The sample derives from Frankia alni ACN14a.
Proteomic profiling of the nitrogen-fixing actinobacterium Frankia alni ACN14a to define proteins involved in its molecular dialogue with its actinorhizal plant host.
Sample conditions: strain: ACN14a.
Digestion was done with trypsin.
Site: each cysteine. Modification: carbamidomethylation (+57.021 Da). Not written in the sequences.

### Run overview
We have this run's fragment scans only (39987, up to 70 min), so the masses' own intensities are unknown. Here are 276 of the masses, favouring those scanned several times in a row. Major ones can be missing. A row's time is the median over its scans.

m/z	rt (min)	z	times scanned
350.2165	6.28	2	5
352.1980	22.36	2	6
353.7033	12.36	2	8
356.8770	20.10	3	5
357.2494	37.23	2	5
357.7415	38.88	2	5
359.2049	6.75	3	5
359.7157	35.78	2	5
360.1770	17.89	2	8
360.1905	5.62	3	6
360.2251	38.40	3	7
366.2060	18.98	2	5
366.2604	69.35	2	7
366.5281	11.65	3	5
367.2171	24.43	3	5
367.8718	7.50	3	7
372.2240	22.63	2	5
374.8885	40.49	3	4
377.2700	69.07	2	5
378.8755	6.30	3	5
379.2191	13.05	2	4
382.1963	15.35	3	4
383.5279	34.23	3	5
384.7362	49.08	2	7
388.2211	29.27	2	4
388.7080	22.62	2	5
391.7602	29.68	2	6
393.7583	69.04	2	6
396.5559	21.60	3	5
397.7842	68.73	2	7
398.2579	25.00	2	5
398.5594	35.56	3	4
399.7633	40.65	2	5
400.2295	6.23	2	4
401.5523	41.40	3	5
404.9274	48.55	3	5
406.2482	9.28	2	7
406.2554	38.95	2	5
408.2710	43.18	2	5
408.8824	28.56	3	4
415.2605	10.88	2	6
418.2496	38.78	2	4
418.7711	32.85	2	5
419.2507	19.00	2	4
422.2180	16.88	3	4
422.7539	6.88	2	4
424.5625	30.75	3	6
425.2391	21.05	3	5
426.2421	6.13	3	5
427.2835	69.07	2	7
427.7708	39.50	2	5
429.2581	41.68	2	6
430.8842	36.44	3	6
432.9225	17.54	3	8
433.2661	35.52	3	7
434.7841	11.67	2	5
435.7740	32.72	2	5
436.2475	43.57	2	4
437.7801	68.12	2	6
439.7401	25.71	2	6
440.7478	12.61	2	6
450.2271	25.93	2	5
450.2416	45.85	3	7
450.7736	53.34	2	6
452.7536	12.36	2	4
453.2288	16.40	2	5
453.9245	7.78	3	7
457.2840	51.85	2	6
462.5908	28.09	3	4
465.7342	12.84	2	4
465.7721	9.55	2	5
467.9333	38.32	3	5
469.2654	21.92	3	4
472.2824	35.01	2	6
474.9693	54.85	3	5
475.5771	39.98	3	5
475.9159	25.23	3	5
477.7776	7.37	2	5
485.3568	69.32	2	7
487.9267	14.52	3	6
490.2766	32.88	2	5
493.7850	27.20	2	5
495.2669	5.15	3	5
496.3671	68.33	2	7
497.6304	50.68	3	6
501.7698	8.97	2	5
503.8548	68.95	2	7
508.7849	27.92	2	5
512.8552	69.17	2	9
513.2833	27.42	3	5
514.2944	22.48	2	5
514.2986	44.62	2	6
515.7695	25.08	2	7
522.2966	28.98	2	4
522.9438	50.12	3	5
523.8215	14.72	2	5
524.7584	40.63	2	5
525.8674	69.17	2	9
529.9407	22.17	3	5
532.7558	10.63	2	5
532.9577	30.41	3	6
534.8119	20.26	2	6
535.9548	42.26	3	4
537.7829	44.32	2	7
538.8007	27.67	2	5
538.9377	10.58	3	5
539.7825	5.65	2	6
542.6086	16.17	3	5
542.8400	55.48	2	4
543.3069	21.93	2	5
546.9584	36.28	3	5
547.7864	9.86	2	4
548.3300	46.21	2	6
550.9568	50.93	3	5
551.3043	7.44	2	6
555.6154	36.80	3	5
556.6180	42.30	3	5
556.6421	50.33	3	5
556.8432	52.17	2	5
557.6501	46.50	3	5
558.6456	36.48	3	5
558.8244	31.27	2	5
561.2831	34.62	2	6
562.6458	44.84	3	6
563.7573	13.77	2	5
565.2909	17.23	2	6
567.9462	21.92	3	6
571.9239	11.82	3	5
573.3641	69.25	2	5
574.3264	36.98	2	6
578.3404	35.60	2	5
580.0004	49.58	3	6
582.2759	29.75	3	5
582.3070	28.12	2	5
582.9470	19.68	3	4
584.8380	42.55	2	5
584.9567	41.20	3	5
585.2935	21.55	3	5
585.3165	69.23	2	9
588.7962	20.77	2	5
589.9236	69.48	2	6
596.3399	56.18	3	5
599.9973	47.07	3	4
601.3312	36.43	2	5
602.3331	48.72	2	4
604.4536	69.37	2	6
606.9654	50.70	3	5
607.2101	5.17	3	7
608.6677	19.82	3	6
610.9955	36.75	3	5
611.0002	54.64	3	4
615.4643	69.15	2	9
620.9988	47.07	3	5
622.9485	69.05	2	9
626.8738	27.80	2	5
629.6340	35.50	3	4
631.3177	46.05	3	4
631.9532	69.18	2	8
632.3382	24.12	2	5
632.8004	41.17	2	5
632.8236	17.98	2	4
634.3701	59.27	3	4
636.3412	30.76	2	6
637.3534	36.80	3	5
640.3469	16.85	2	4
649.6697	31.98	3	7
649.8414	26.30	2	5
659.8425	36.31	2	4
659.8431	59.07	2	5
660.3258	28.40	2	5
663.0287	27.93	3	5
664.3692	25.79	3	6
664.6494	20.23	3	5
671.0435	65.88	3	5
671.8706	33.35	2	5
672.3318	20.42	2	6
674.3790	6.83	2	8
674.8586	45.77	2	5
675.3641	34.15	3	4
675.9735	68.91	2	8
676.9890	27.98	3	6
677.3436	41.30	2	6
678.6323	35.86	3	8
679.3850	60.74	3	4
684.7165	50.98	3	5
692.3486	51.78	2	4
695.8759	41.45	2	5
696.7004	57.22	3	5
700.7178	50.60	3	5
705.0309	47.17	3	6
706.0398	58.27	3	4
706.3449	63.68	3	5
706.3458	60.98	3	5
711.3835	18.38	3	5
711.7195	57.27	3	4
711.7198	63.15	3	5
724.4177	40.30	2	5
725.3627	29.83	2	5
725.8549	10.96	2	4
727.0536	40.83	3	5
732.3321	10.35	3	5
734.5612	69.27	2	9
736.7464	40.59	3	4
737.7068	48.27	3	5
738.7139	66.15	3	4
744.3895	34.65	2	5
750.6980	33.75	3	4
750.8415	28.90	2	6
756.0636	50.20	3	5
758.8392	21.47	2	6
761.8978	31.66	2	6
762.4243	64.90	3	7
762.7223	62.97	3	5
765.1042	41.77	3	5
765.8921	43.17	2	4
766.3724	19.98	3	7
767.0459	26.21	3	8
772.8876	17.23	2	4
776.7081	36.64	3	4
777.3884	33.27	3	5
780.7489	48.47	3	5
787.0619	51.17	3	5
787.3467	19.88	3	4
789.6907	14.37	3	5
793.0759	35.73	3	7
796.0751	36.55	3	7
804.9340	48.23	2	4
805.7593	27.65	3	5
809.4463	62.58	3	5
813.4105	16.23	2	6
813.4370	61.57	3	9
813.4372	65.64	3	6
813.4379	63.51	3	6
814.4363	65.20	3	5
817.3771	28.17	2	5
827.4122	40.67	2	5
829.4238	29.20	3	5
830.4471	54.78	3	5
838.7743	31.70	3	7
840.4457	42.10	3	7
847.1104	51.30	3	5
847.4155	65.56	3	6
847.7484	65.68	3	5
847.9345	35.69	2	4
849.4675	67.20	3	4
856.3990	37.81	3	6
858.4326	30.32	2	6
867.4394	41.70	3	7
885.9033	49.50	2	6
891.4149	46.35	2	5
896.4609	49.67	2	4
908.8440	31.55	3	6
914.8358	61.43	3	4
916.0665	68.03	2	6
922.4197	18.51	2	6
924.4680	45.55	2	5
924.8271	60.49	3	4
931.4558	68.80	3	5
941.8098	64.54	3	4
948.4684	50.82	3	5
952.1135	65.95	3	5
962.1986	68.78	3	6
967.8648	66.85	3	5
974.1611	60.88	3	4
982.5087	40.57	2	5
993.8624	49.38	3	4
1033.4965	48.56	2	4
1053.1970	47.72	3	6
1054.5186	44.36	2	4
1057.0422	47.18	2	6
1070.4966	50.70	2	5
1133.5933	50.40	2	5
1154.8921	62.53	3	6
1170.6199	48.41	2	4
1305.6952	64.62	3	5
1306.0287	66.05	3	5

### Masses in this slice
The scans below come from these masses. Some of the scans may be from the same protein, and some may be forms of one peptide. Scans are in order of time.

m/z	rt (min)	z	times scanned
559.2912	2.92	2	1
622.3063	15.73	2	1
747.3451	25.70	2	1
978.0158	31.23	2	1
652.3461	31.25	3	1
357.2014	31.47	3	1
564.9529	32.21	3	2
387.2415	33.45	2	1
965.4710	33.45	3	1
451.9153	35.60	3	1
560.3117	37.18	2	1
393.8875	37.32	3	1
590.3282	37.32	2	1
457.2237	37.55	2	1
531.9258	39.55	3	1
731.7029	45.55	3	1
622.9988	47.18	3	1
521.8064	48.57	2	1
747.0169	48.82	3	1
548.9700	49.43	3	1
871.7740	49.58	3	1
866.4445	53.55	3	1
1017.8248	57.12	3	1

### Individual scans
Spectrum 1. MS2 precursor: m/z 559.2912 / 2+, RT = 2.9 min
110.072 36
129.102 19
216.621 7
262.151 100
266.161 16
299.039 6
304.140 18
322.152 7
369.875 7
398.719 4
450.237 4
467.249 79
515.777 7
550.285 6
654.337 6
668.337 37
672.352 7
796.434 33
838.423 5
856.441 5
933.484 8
Sequences that fit:
1) SPHKYKDSR (very high)
Peak labels:
262.151,y2
668.337,y5
796.434,y6
398.719,y6++
933.484,y7
467.249,y7++
515.777,y8++
322.152,b3
856.441,b7
304.140,b3-H2O
216.621,b4-H2O++
838.423,b7-H2O
550.285,parent-H2O++
266.161,internal-HK
110.072,H immonium

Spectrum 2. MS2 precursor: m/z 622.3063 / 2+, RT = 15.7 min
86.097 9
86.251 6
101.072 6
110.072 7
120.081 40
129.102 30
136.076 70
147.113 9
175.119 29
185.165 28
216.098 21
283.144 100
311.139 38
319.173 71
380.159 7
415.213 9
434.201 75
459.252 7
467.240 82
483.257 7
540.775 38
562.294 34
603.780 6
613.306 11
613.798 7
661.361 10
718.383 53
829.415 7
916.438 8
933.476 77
Sequences that fit:
1) YFSQGVKN[Deamidated]GSR (very high)
Peak labels:
175.119,y1
319.173,y3
434.201,y4
562.294,y5
661.361,y6
718.383,y7
933.476,y9
467.240,y9++
540.775,y10++
311.139,b2
829.415,y8-NH3
415.213,y8-NH3++
380.159,b3-H2O
283.144,a2
613.306,parent-H2O++
613.798,parent-NH3++
216.098,internal-SQ
101.072,Q immonium
120.081,F immonium
136.076,Y immonium

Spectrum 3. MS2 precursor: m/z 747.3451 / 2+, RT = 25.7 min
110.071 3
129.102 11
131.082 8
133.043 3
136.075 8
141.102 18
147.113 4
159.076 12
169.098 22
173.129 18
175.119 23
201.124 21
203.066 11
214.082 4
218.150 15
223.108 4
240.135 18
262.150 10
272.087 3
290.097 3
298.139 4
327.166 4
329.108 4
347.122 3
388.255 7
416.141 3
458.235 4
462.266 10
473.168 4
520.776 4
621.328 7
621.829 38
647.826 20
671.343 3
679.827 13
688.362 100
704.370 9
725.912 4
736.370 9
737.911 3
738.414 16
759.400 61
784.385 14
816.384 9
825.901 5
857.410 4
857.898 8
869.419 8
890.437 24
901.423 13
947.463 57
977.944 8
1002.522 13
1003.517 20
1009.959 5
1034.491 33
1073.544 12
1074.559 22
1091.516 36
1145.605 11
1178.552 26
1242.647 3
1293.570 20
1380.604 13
Sequences that fit:
1) ISDSGSGMAPETVSR (high)
Peak labels:
175.119,y1
262.150,y2
462.266,y4
688.362,y6
759.400,y7
890.437,y8
947.463,y9
1034.491,y10
1091.516,y11
1178.552,y12
1293.570,y13
1380.604,y14
201.124,b2
671.343,y6-NH3
298.139,b3-H2O
173.129,a2
141.102,internal-AP-CO
169.098,internal-AP
203.066,internal-SD
272.087,internal-SDS-H2O
290.097,internal-SDS
347.122,internal-SDSG

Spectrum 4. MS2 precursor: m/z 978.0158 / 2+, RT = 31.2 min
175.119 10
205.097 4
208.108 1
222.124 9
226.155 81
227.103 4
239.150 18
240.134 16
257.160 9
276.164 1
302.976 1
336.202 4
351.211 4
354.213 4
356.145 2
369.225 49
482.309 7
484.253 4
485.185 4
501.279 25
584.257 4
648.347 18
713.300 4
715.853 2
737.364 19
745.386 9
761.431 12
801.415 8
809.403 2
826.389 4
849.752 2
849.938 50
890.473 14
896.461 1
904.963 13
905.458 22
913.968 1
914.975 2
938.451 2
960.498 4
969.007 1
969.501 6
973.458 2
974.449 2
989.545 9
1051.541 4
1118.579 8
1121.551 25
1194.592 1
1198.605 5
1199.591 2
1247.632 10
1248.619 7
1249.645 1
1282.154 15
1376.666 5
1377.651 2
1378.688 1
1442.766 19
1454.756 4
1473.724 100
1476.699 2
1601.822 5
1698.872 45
Sequences that fit:
1) KQPKPEEEVEIFPQTR (very high)
Peak labels:
175.119,y1
276.164,y2
501.279,y4
648.347,y5
761.431,y6
890.473,y7
989.545,y8
1118.579,y9
1247.632,y10
1376.666,y11
1473.724,y12
737.364,y12++
1601.822,y13
801.415,y13++
1698.872,y14
849.938,y14++
913.968,y15++
257.160,b2
354.213,b3
482.309,b4
1194.592,b10
1454.756,b12
484.253,y4-NH3
904.963,y15-H2O++
905.458,y15-NH3++
239.150,b2-H2O
240.134,b2-NH3
336.202,b3-H2O
969.007,parent-H2O++
969.501,parent-NH3++
226.155,internal-PK
227.103,internal-PE
356.145,internal-PEE
485.185,internal-PEEE
584.257,internal-PEEEV
713.300,internal-PEEEVE

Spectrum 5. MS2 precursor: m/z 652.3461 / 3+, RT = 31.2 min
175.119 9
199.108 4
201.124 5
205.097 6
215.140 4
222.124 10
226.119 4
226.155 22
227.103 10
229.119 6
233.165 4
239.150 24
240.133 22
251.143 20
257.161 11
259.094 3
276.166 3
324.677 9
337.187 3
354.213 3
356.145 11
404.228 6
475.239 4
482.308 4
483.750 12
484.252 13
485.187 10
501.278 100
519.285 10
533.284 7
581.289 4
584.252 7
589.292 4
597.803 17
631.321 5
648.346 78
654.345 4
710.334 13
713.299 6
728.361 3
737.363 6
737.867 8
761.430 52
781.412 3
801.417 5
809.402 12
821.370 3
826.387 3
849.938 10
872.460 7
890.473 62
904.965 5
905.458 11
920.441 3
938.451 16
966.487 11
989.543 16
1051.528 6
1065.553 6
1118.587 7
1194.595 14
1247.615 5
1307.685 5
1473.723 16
The same neutral mass as scan 4, at another charge and at about the same time. Recurring here: that scan's y7, y8, y9, y10, y12, y12++, y13++ and y14++.
Sequences that fit:
1) KQPKPEEEVEIFPQTR (very high)
Peak labels:
175.119,y1
276.166,y2
404.228,y3
501.278,y4
251.143,y4++
648.346,y5
324.677,y5++
761.430,y6
890.473,y7
989.543,y8
1118.587,y9
1247.615,y10
1473.723,y12
737.363,y12++
801.417,y13++
849.938,y14++
257.161,b2
354.213,b3
482.308,b4
966.487,b8
483.750,b8++
1065.553,b9
533.284,b9++
1194.595,b10
597.803,b10++
1307.685,b11
654.345,b11++
484.252,y4-NH3
631.321,y5-NH3
872.460,y7-H2O
728.361,y12-H2O++
904.965,y15-H2O++
905.458,y15-NH3++
239.150,b2-H2O
240.133,b2-NH3
337.187,b3-NH3
475.239,b8-NH3++
589.292,b10-NH3++
199.108,internal-PE-CO
201.124,internal-EV-CO
226.119,internal-QP
226.155,internal-PK
227.103,internal-PE
229.119,internal-EV
259.094,internal-EE
356.145,internal-PEE
485.187,internal-PEEE
581.289,internal-PKPEE
584.252,internal-PEEEV
710.334,internal-PKPEEE
713.299,internal-PEEEVE
737.867,y12++ M+1

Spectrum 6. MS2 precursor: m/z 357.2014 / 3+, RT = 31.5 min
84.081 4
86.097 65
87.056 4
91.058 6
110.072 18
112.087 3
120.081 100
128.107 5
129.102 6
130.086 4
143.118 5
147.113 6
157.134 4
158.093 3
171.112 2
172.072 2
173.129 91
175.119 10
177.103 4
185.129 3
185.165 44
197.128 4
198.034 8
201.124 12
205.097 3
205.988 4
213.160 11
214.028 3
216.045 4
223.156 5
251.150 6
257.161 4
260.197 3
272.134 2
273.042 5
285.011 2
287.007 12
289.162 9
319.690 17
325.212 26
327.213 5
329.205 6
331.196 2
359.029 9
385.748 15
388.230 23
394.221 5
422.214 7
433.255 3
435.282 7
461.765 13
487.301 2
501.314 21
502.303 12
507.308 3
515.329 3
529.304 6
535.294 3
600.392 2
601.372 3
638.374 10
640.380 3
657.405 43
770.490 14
Sequences that fit:
1) FGGGLHIVGGR (very high)
Peak labels:
175.119,y1
289.162,y3
388.230,y4
501.314,y5
638.374,y6
319.690,y6++
433.255,y9++
461.765,y10++
205.097,b2
158.093,y1-NH3
272.134,y3-NH3
177.103,a2
143.118,internal-GL-CO
171.112,internal-GL
172.072,internal-GGG
185.165,internal-IV-CO
213.160,internal-IV
223.156,internal-LH-CO
251.150,internal-LH
86.097,L/I immonium
110.072,H immonium
112.087,R-NH3 immonium
120.081,F immonium
Probably mixed in: SIVLGLRPSK, 3+, precursor 357.23. Ions: y1 147.113, b2 201.124, y3 331.196, y4 487.301, y6 657.405, y7 770.490

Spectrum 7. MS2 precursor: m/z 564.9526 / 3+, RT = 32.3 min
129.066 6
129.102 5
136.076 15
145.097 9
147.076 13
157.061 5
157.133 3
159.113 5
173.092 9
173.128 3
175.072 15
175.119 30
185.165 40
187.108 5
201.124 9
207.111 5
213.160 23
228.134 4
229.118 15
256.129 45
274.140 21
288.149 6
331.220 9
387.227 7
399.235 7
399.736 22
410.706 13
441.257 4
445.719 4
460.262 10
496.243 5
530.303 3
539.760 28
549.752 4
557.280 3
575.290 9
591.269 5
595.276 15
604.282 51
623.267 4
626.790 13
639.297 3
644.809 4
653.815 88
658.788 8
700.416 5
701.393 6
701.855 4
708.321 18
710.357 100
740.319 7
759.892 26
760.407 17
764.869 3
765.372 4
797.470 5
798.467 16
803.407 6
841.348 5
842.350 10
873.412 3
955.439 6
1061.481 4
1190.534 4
Sequences that fit:
1) SSVLVESTLSDDERR (very high)
Peak labels:
175.119,y1
331.220,y2
460.262,y3
575.290,y4
288.149,y4++
445.719,y7++
496.243,y8++
539.760,y9++
604.282,y10++
653.815,y11++
710.357,y12++
759.892,y13++
175.072,b2
274.140,b3
387.227,b4
803.407,b8
557.280,y4-H2O
873.412,y7-NH3
1061.481,y9-NH3
1190.534,y10-NH3
595.276,y10-H2O++
644.809,y11-H2O++
157.061,b2-H2O
256.129,b3-H2O
147.076,a2
159.113,internal-SV-CO
173.128,internal-LS-CO
185.165,internal-VL-CO
187.108,internal-SV
201.124,internal-LS
213.160,internal-VL
229.118,internal-VE

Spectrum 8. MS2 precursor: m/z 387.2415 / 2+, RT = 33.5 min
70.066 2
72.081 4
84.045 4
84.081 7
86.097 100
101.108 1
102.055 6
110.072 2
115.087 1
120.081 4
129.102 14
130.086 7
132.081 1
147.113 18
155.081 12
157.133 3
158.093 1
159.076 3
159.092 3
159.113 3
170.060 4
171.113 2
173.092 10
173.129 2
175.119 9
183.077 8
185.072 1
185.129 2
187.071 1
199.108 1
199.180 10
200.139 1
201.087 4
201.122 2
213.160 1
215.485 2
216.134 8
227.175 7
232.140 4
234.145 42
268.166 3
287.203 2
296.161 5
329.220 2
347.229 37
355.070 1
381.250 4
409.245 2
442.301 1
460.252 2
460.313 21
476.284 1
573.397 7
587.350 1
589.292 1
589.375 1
Sequences that fit:
1) EALLLSK (very high)
Peak labels:
147.113,y1
234.145,y2
347.229,y3
460.313,y4
573.397,y5
287.203,y5++
201.087,b2
129.102,y1-H2O
130.086,y1-NH3
216.134,y2-H2O
329.220,y3-H2O
442.301,y4-H2O
183.077,b2-H2O
296.161,b3-H2O
409.245,b4-H2O
102.055,a1
173.092,a2
157.133,internal-AL-CO
173.129,internal-LS-CO
185.129,internal-AL
199.180,internal-LL-CO
201.122,internal-LS
227.175,internal-LL
84.045,E-H2O immonium
84.081,K-NH3 immonium
86.097,L/I immonium
101.108,K immonium

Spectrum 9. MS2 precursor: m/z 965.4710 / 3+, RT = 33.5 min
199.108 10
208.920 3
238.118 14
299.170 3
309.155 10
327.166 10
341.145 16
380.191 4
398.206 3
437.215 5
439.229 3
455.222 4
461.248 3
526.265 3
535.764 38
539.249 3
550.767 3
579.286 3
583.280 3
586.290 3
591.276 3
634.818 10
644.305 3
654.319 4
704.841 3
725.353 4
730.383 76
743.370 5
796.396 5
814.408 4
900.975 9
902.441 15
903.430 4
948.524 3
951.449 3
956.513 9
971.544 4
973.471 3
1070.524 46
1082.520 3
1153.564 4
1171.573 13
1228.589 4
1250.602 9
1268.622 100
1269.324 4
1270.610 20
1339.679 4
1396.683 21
Sequences that fit:
1) GIAGSAGSAAAGSAAAGPTAGAPTPAGDPTASQAR as its M+1 isotope (high)
Peak labels:
461.248,y4
730.383,y7
902.441,y9
973.471,y10
1070.524,y11
535.764,y11++
586.290,y12++
1268.622,y13
634.818,y13++
1396.683,y15
299.170,b4
743.370,b10
814.408,b11
1171.573,b16
1228.589,b17
1250.602,y13-H2O
439.229,b6-H2O
583.280,b8-H2O
654.319,b9-H2O
725.353,b10-H2O
796.396,b11-H2O
1082.520,b15-H2O
1153.564,b16-H2O
199.108,internal-PT
327.166,internal-AGPT
341.145,internal-PAGD
398.206,internal-PTAGA
539.249,internal-PTPAGD

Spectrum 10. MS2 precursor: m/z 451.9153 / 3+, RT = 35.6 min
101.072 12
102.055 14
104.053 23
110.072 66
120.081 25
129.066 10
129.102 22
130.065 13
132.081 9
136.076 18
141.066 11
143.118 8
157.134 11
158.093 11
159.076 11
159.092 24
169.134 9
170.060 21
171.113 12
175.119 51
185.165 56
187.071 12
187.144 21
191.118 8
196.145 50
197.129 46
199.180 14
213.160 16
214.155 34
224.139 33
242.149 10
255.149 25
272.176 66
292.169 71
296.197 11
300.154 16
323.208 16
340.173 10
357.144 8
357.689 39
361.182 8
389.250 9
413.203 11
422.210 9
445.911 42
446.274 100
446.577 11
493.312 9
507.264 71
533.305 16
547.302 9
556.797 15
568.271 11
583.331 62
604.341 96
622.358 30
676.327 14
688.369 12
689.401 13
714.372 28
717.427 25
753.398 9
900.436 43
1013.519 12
Sequences that fit:
1) QLVLGEMHGTIR (very high)
Peak labels:
175.119,y1
389.250,y3
446.274,y4
583.331,y5
292.169,y5++
714.372,y6
357.689,y6++
422.210,y7++
900.436,y8
1013.519,y9
507.264,y9++
556.797,y10++
242.149,b2
158.093,y1-NH3
413.203,y7-H2O++
224.139,b2-H2O
323.208,b3-H2O
493.312,b5-H2O
622.358,b6-H2O
753.398,b7-H2O
101.072,a1
214.155,a2
445.911,parent-H2O+++
141.066,internal-GT-H2O
143.118,internal-LG-CO
159.076,internal-GT
171.113,internal-LG
185.165,internal-LV-CO
187.071,internal-GE
213.160,internal-LV
300.154,internal-LGE
102.055,E immonium
104.053,M immonium
110.072,H immonium

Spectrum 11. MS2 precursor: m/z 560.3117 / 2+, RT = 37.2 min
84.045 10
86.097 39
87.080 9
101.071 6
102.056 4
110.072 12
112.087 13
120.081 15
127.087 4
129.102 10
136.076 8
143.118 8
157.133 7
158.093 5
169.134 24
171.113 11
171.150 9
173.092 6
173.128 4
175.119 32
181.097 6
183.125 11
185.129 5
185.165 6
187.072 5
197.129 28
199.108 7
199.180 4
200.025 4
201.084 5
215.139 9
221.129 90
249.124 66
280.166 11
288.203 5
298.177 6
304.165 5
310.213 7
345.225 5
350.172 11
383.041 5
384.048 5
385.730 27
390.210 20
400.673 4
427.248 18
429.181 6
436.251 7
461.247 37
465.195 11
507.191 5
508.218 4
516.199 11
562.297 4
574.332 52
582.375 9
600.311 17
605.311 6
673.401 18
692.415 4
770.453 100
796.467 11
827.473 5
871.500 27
Sequences that fit:
1) TFTPVIAGASR (very high)
Peak labels:
175.119,y1
390.210,y4
461.247,y5
574.332,y6
673.401,y7
770.453,y8
385.730,y8++
871.500,y9
436.251,y9++
249.124,b2
350.172,b3
158.093,y1-NH3
427.248,y9-H2O++
221.129,a2
157.133,internal-IA-CO
169.134,internal-PV-CO
171.113,internal-TP-CO
181.097,internal-TP-H2O
185.129,internal-IA
197.129,internal-PV
199.108,internal-TP
280.166,internal-TPV-H2O
298.177,internal-TPV
310.213,internal-PVI
86.097,L/I immonium
112.087,R-NH3 immonium
120.081,F immonium

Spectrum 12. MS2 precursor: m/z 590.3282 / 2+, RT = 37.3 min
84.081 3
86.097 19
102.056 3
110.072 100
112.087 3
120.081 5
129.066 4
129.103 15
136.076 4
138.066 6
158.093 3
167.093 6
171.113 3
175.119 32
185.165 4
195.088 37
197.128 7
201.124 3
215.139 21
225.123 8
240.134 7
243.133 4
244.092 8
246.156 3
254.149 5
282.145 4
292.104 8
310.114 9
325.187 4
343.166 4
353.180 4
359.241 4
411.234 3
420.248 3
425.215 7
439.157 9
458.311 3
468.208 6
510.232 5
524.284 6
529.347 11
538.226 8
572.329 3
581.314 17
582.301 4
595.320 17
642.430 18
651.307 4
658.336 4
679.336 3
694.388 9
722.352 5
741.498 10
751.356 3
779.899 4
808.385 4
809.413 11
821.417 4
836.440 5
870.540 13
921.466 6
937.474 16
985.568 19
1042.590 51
Sequences that fit:
1) HGDEVIAVLAR (very high)
Peak labels:
175.119,y1
246.156,y2
359.241,y3
458.311,y4
529.347,y5
642.430,y6
741.498,y7
870.540,y8
985.568,y9
1042.590,y10
195.088,b2
310.114,b3
439.157,b4
538.226,b5
651.307,b6
722.352,b7
821.417,b8
158.093,y1-NH3
292.104,b3-H2O
167.093,a2
510.232,a5
171.113,internal-AV
86.097,L/I immonium
102.056,E immonium
110.072,H immonium
112.087,R-NH3 immonium
Probably mixed in: ELGADVAVSYR, 2+, precursor 590.31. Ions: b2 243.133, y3 425.215, y4 524.284, y5 595.320, y6 694.388, y7 809.413, y9 937.474

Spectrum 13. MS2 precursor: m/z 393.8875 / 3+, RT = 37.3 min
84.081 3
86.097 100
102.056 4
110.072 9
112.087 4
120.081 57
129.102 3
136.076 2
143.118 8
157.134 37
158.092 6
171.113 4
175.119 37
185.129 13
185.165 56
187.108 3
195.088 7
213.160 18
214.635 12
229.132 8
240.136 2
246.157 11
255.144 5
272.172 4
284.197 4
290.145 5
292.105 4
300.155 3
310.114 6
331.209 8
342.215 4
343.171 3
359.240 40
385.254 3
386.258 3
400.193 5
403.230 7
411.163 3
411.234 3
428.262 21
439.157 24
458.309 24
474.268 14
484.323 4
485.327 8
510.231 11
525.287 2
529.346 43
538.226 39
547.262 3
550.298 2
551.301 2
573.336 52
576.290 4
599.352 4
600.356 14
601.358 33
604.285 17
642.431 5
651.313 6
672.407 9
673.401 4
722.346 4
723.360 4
Same neutral mass as scan 12, at another charge and at about the same time. Recurring here: that scan's b6, b7, y1, y2, y3, y4, y5 and y6.
Sequences that fit:
1) HGDEVIAVLAR (very high)
Peak labels:
175.119,y1
246.157,y2
359.240,y3
458.309,y4
529.346,y5
642.431,y6
195.088,b2
310.114,b3
439.157,b4
538.226,b5
651.313,b6
722.346,b7
158.092,y1-NH3
229.132,y2-NH3
342.215,y3-NH3
292.105,b3-H2O
411.163,a4
510.231,a5
143.118,internal-AV-CO
157.134,internal-IA-CO
171.113,internal-AV
185.129,internal-IA
185.165,internal-VI-CO
213.160,internal-VI
284.197,internal-VIA
86.097,L/I immonium
102.056,E immonium
110.072,H immonium
112.087,R-NH3 immonium
Probably mixed in: RADGFGFPGVR, 3+, precursor 393.54. Ions: y3 331.209, b3 343.171, b4 400.193, y4 428.262, b5 547.262, b6 604.285

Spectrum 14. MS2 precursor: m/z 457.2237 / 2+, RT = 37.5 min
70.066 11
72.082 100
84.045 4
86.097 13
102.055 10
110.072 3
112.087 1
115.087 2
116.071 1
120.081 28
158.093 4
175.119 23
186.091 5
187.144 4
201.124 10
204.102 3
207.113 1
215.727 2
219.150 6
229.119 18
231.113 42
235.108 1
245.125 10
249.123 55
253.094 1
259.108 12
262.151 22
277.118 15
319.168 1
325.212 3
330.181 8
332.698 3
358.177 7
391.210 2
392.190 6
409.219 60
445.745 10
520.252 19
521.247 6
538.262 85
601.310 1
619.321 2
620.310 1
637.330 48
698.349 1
Sequences that fit:
1) EFVEFSR (very high)
Peak labels:
175.119,y1
262.151,y2
409.219,y3
538.262,y4
637.330,y5
319.168,y5++
277.118,b2
158.093,y1-NH3
245.125,y2-NH3
391.210,y3-H2O
392.190,y3-NH3
520.252,y4-H2O
619.321,y5-H2O
620.310,y5-NH3
259.108,b2-H2O
358.177,b3-H2O
102.055,a1
249.123,a2
201.124,internal-VE-CO
207.113,internal-FS-CO
229.119,internal-VE
235.108,internal-FS
72.082,V immonium
84.045,E-H2O immonium
112.087,R-NH3 immonium
120.081,F immonium

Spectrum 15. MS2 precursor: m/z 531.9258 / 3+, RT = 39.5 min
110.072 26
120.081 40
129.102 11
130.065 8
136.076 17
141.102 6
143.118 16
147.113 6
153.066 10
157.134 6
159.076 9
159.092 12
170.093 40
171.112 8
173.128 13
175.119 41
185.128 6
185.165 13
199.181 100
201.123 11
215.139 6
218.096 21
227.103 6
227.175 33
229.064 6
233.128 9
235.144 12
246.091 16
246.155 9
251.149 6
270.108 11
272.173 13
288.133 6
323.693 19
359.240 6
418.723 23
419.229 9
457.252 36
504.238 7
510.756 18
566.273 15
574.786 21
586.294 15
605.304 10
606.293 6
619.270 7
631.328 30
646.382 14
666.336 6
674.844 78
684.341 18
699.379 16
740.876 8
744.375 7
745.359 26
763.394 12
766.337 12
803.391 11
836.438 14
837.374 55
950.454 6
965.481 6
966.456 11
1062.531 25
Sequences that fit:
1) NMSLQCVDFARPR (very high)
Peak labels:
175.119,y1
272.173,y2
646.382,y5
323.693,y5++
510.756,y8++
574.786,y9++
631.328,y10++
674.844,y11++
246.091,b2
744.375,y6-NH3
566.273,y9-NH3++
666.336,y11-NH3++
229.064,b2-NH3
218.096,a2
120.081,F immonium
Probably mixed in: IIASFPEHLEPGQR, 3+, precursor 531.95. Ions: b2 227.175, y4 457.252, y5 586.294, y6 699.379, y7 836.438, y8 965.481, y9 1062.531

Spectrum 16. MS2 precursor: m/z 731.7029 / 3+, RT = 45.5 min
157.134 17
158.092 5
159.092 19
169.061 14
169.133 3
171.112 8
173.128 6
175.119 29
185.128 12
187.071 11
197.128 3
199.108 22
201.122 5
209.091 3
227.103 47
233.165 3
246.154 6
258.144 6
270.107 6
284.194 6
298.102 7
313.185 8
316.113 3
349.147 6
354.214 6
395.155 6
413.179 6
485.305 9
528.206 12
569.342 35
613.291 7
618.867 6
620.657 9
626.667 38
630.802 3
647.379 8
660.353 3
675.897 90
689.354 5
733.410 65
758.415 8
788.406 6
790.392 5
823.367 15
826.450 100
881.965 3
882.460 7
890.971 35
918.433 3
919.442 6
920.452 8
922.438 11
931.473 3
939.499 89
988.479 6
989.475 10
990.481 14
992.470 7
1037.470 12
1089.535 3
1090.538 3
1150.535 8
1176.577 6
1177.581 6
Sequences that fit:
1) EGEPEWDGGVPVRTEAIPVR (very high)
Peak labels:
175.119,y1
569.342,y10++
647.379,y12++
675.897,y13++
733.410,y14++
826.450,y15++
890.971,y16++
939.499,y17++
626.667,y17+++
187.071,b2
316.113,b3
158.092,y1-NH3
354.214,y3-NH3
881.965,y16-H2O++
882.460,y16-NH3++
169.061,b2-H2O
298.102,b3-H2O
395.155,b4-H2O
157.134,internal-AI-CO
169.133,internal-VP-CO
185.128,internal-AI
197.128,internal-VP
199.108,internal-EP-CO
209.091,internal-EP-H2O
227.103,internal-EP
413.179,internal-PEW
528.206,internal-PEWD
159.092,W immonium

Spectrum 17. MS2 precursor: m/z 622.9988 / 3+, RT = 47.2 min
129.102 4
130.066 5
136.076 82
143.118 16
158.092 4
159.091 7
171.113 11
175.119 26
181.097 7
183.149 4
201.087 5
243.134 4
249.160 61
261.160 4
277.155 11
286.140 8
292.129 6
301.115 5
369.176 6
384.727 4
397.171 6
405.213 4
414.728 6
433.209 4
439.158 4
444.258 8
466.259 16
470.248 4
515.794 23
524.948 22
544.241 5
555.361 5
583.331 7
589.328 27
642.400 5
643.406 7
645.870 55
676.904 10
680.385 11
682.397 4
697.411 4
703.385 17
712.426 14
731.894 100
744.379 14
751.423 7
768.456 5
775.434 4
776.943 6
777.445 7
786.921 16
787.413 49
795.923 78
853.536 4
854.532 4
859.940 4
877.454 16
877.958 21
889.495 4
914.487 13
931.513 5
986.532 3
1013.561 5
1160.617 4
Sequences that fit:
1) LYQGDLFVYAPRPATR (very high)
Peak labels:
175.119,y1
444.258,y4
697.411,y6
384.727,y7++
931.513,y8
466.259,y8++
515.794,y9++
589.328,y10++
645.870,y11++
703.385,y12++
731.894,y13++
795.923,y14++
877.454,y15++
277.155,b2
405.213,b3
158.092,y1-NH3
583.331,y5-NH3
680.385,y6-NH3
751.423,y7-NH3
914.487,y8-NH3
1013.561,y9-NH3
1160.617,y10-NH3
786.921,y14-H2O++
787.413,b14-H2O++
249.160,a2
261.160,internal-LF
286.140,internal-GDL
292.129,internal-YQ
301.115,internal-QGD
433.209,internal-GDLF
136.076,Y immonium
877.958,y15++ M+1

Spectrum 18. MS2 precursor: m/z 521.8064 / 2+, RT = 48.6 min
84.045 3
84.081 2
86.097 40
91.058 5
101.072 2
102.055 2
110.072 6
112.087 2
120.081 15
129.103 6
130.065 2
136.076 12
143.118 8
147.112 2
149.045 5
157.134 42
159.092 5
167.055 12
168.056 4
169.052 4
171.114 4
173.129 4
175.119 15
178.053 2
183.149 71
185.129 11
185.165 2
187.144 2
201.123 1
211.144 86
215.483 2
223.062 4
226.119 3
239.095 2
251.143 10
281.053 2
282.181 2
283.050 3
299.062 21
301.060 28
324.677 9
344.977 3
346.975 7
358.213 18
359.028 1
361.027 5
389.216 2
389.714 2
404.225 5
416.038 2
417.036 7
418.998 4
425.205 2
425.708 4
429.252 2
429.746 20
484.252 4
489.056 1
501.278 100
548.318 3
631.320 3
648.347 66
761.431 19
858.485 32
Sequences that fit:
1) AIPLFPGATR (very high)
Peak labels:
175.119,y1
404.225,y4
501.278,y5
251.143,y5++
648.347,y6
324.677,y6++
761.431,y7
858.485,y8
429.746,y8++
185.129,b2
282.181,b3
484.252,y5-NH3
631.320,y6-NH3
157.134,a2
183.149,internal-IP-CO
211.144,internal-IP
226.119,internal-PGA
358.213,internal-PLF
86.097,L/I immonium
112.087,R-NH3 immonium
120.081,F immonium

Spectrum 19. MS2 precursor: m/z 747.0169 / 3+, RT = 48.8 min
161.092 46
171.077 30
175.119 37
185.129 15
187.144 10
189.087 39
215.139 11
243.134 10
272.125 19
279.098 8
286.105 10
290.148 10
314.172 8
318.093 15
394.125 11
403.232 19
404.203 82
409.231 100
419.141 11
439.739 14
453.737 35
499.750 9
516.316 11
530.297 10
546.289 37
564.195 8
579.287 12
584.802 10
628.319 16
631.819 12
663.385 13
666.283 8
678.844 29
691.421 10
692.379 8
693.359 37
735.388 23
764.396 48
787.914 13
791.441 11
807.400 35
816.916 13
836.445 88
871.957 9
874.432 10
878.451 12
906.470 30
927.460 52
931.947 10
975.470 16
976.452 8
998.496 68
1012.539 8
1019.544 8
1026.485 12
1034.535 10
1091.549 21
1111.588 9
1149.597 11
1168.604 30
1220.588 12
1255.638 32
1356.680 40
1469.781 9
Sequences that fit:
1) TSTSDDYLTSGIAYAFHPHR (very high)
Peak labels:
175.119,y1
409.231,y3
546.289,y4
693.359,y5
764.396,y6
927.460,y7
998.496,y8
499.750,y8++
1111.588,y9
1168.604,y10
584.802,y10++
1255.638,y11
628.319,y11++
1356.680,y12
678.844,y12++
1469.781,y13
735.388,y13++
816.916,y14++
874.432,y15++
931.947,y16++
975.470,y17++
189.087,b2
171.077,b2-H2O
272.125,b3-H2O
161.092,a2
185.129,internal-IA
187.144,internal-LT-CO
215.139,internal-LT
279.098,internal-DY
318.093,internal-SDD
394.125,internal-DDY
419.141,internal-TSDD

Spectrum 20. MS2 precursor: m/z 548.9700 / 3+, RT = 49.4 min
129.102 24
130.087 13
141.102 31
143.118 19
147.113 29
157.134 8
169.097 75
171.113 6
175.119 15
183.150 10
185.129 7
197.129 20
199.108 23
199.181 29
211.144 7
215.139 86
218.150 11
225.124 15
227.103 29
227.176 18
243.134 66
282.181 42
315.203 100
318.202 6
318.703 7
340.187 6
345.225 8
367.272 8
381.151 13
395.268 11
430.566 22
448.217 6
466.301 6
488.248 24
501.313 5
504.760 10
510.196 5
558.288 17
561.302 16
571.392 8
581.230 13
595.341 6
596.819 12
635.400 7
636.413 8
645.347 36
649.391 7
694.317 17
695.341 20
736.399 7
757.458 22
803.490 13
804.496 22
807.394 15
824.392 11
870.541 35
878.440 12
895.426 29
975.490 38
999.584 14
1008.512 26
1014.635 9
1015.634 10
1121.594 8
Sequences that fit:
1) ELLPAILAEHGADPAK (very high)
Peak labels:
147.113,y1
218.150,y2
315.203,y3
558.288,y6
695.341,y7
824.392,y8
895.426,y9
448.217,y9++
1008.512,y10
504.760,y10++
1121.594,y11
561.302,y11++
596.819,y12++
645.347,y13++
430.566,y13+++
243.134,b2
129.102,y1-H2O
130.087,y1-NH3
225.124,b2-H2O
215.139,a2
141.102,internal-PA-CO
157.134,internal-AI-CO
169.097,internal-PA
183.150,internal-LP-CO
185.129,internal-AI
199.181,internal-LL-CO
211.144,internal-LP
227.176,internal-LL
282.181,internal-LPA
381.151,internal-HGAD
395.268,internal-LLPA
466.301,internal-PAILA
595.341,internal-PAILAE

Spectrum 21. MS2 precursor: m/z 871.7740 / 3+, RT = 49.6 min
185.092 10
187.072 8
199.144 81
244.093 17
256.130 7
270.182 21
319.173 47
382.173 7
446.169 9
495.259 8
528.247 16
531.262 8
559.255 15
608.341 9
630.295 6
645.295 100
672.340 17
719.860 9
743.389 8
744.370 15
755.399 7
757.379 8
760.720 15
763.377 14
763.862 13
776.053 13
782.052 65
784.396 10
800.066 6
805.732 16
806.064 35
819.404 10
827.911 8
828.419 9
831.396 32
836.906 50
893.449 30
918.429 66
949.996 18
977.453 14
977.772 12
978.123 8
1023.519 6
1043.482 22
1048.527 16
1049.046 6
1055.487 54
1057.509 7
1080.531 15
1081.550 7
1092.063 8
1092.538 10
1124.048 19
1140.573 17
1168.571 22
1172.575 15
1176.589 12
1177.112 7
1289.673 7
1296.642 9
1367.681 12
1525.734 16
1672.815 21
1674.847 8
Sequences that fit:
1) VVAPSGGM[Oxidation]LIFSAAQLHSSVPNDSGR (very high)
Peak labels:
319.173,y3
645.295,y6
744.370,y7
831.396,y8
918.429,y9
1055.487,y10
528.247,y10++
1168.571,y11
1296.642,y12
1367.681,y13
719.860,y14++
1525.734,y15
763.377,y15++
1672.815,y16
836.906,y16++
893.449,y17++
949.996,y18++
1023.519,y19++
1080.531,y21++
1124.048,y22++
1172.575,y23++
782.052,y23+++
805.732,y24+++
199.144,b2
270.182,b3
827.911,y16-H2O++
1048.527,y21-CH4SO++
1140.573,y23-CH4SO++
1081.550,b22-H2O++
185.092,internal-PS
256.130,internal-APS
446.169,internal-PSGGM[Oxidation]
559.255,internal-PSGGM[Oxidation]L
806.064,y24+++ M+1
828.419,y16-H2O++ M+1

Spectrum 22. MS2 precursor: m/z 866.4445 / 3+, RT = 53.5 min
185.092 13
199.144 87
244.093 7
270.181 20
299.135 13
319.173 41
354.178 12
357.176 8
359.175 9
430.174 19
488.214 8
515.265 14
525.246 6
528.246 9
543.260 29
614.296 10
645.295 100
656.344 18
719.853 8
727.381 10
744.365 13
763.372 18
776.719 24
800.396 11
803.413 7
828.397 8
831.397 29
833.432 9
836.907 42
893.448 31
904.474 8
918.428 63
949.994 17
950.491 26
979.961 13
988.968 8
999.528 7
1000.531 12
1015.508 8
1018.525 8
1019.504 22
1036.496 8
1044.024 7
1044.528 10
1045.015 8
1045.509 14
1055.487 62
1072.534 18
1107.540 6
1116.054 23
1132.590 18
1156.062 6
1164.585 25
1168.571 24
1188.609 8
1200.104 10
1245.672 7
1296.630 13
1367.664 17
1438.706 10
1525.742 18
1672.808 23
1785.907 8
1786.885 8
Against scan 21, this peptide measures about 15.99 Da lighter. Recurring here: scan 21's y13, y14++, y15, y15++, y16, y16++, y17++ and y18++. Moved by the same mass, divided by the ion's charge: that scan's y19++ to 1015.508, y21++ to 1072.534, y22++ to 1116.054, y23++ to 1164.585, y23+++ to 776.719.
Sequences that fit:
1) VVAPSGGMLIFSAAQLHSSVPNDSGR (very high)
Peak labels:
319.173,y3
645.295,y6
744.365,y7
831.397,y8
918.428,y9
1055.487,y10
528.246,y10++
1168.571,y11
1296.630,y12
1367.664,y13
1438.706,y14
719.853,y14++
1525.742,y15
763.372,y15++
1672.808,y16
836.907,y16++
893.448,y17++
949.994,y18++
1015.508,y19++
1044.024,y20++
1072.534,y21++
1116.054,y22++
1164.585,y23++
776.719,y23+++
1200.104,y24++
800.396,y24+++
199.144,b2
270.181,b3
828.397,y16-NH3++
1107.540,y22-NH3++
1156.062,y23-NH3++
185.092,internal-PS
299.135,internal-PSGG
359.175,internal-GGML
430.174,internal-PSGGM
543.260,internal-PSGGML
950.491,y18++ M+1
1044.528,y20++ M+1

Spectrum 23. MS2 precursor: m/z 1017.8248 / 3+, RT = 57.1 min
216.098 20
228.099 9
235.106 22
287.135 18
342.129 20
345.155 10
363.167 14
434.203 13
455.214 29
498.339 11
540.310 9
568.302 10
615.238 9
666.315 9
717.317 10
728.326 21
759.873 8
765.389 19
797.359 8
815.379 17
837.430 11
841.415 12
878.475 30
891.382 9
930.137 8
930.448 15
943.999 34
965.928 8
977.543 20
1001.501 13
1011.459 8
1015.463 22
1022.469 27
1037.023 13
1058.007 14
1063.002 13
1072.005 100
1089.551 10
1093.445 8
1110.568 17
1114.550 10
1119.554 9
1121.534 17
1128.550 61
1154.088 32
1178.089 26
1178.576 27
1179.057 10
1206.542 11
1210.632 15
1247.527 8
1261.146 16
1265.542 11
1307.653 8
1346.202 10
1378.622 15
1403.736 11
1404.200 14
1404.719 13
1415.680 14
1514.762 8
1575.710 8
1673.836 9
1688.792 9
Sequences that fit:
1) IPEDICLSYDTAPPREDAVLVFSQASSA (high)
Peak labels:
1673.836,y16
837.430,y16++
455.214,b4
568.302,b5
728.326,b6
841.415,b7
1206.542,b10
1378.622,b12
1022.469,b18++
1072.005,b19++
1128.550,b20++
1178.089,b21++
1063.002,b19-H2O++
1119.554,b20-H2O++
287.135,internal-SQA
342.129,internal-PED
345.155,internal-FSQ-H2O
363.167,internal-FSQ
434.203,internal-FSQA

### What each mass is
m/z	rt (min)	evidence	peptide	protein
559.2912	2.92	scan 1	SPHKYKDSR	rpsJ
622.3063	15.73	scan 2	YFSQGVKN[Deamidated]GSR	Phytanoyl-CoA dioxygenase family protein (Q0RCF8)
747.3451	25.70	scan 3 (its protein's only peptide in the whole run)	ISDSGSGMAPETVSR	histidine kinase (Q0RSM2) (rests on one peptide)
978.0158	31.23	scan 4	KQPKPEEEVEIFPQTR	Phytanoyl-CoA dioxygenase family protein (Q0RCF8)
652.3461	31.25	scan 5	KQPKPEEEVEIFPQTR	Phytanoyl-CoA dioxygenase family protein (Q0RCF8)
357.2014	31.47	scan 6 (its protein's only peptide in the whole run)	FGGGLHIVGGR	whiA (rests on one peptide)
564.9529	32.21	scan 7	SSVLVESTLSDDERR	Phytanoyl-CoA dioxygenase family protein (Q0RCF8)
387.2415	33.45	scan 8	EALLLSK	histidine kinase (Q0RD49)
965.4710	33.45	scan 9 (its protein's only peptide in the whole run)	GIAGSAGSAAAGSAAAGPTAGAPTPAGDPTASQAR as its M+1 isotope	VTT domain-containing protein (Q0RUM5) (rests on one peptide)
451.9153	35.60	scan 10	QLVLGEMHGTIR	histidine kinase (Q0RD49)
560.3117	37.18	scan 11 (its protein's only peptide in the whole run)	TFTPVIAGASR	VTT domain-containing protein (Q0RUM5) (rests on one peptide)
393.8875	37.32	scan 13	HGDEVIAVLAR	histidine kinase (Q0RD49)
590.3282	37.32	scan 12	HGDEVIAVLAR	histidine kinase (Q0RD49)
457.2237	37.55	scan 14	EFVEFSR	Phytanoyl-CoA dioxygenase family protein (Q0RCF8)
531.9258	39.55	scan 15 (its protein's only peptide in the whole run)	NMSLQCVDFARPR	Transcriptional regulator (Q0RS37) (rests on one peptide)
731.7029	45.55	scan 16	EGEPEWDGGVPVRTEAIPVR	histidine kinase (Q0RD49)
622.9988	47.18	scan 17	LYQGDLFVYAPRPATR	Phytanoyl-CoA dioxygenase family protein (Q0RCF8)
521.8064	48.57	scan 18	AIPLFPGATR	histidine kinase (Q0RD49)
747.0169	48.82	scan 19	TSTSDDYLTSGIAYAFHPHR	Phytanoyl-CoA dioxygenase family protein (Q0RCF8)
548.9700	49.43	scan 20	ELLPAILAEHGADPAK	Phytanoyl-CoA dioxygenase family protein (Q0RCF8)
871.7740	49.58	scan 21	VVAPSGGM[Oxidation]LIFSAAQLHSSVPNDSGR	Phytanoyl-CoA dioxygenase family protein (Q0RCF8)
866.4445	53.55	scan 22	VVAPSGGMLIFSAAQLHSSVPNDSGR	Phytanoyl-CoA dioxygenase family protein (Q0RCF8)
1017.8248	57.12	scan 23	IPEDICLSYDTAPPREDAVLVFSQASSA	Phytanoyl-CoA dioxygenase family protein (Q0RCF8)

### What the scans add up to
- Scans 2, 4, 5, 7, 14, 17, 19, 20, 21, 22 and 23: 9 peptides of Phytanoyl-CoA dioxygenase family protein (FRAAL6244, Q0RCF8). These scans cover residues 2-16, 19-41, 84-99, 109-128, 160-170, 195-236 and 281-308 of its 308 residues.
- Scans 8, 10, 12, 13, 16 and 18: 5 peptides of histidine kinase (FRAAL6000, Q0RD49). These scans cover residues 98-128, 255-264, 280-286 and 455-466 of its 486 residues.
- Scans 9 and 11: 2 peptides of VTT domain-containing protein (FRAAL0031, Q0RUM5). These scans cover residues 141-151 and 218-252 of its 305 residues.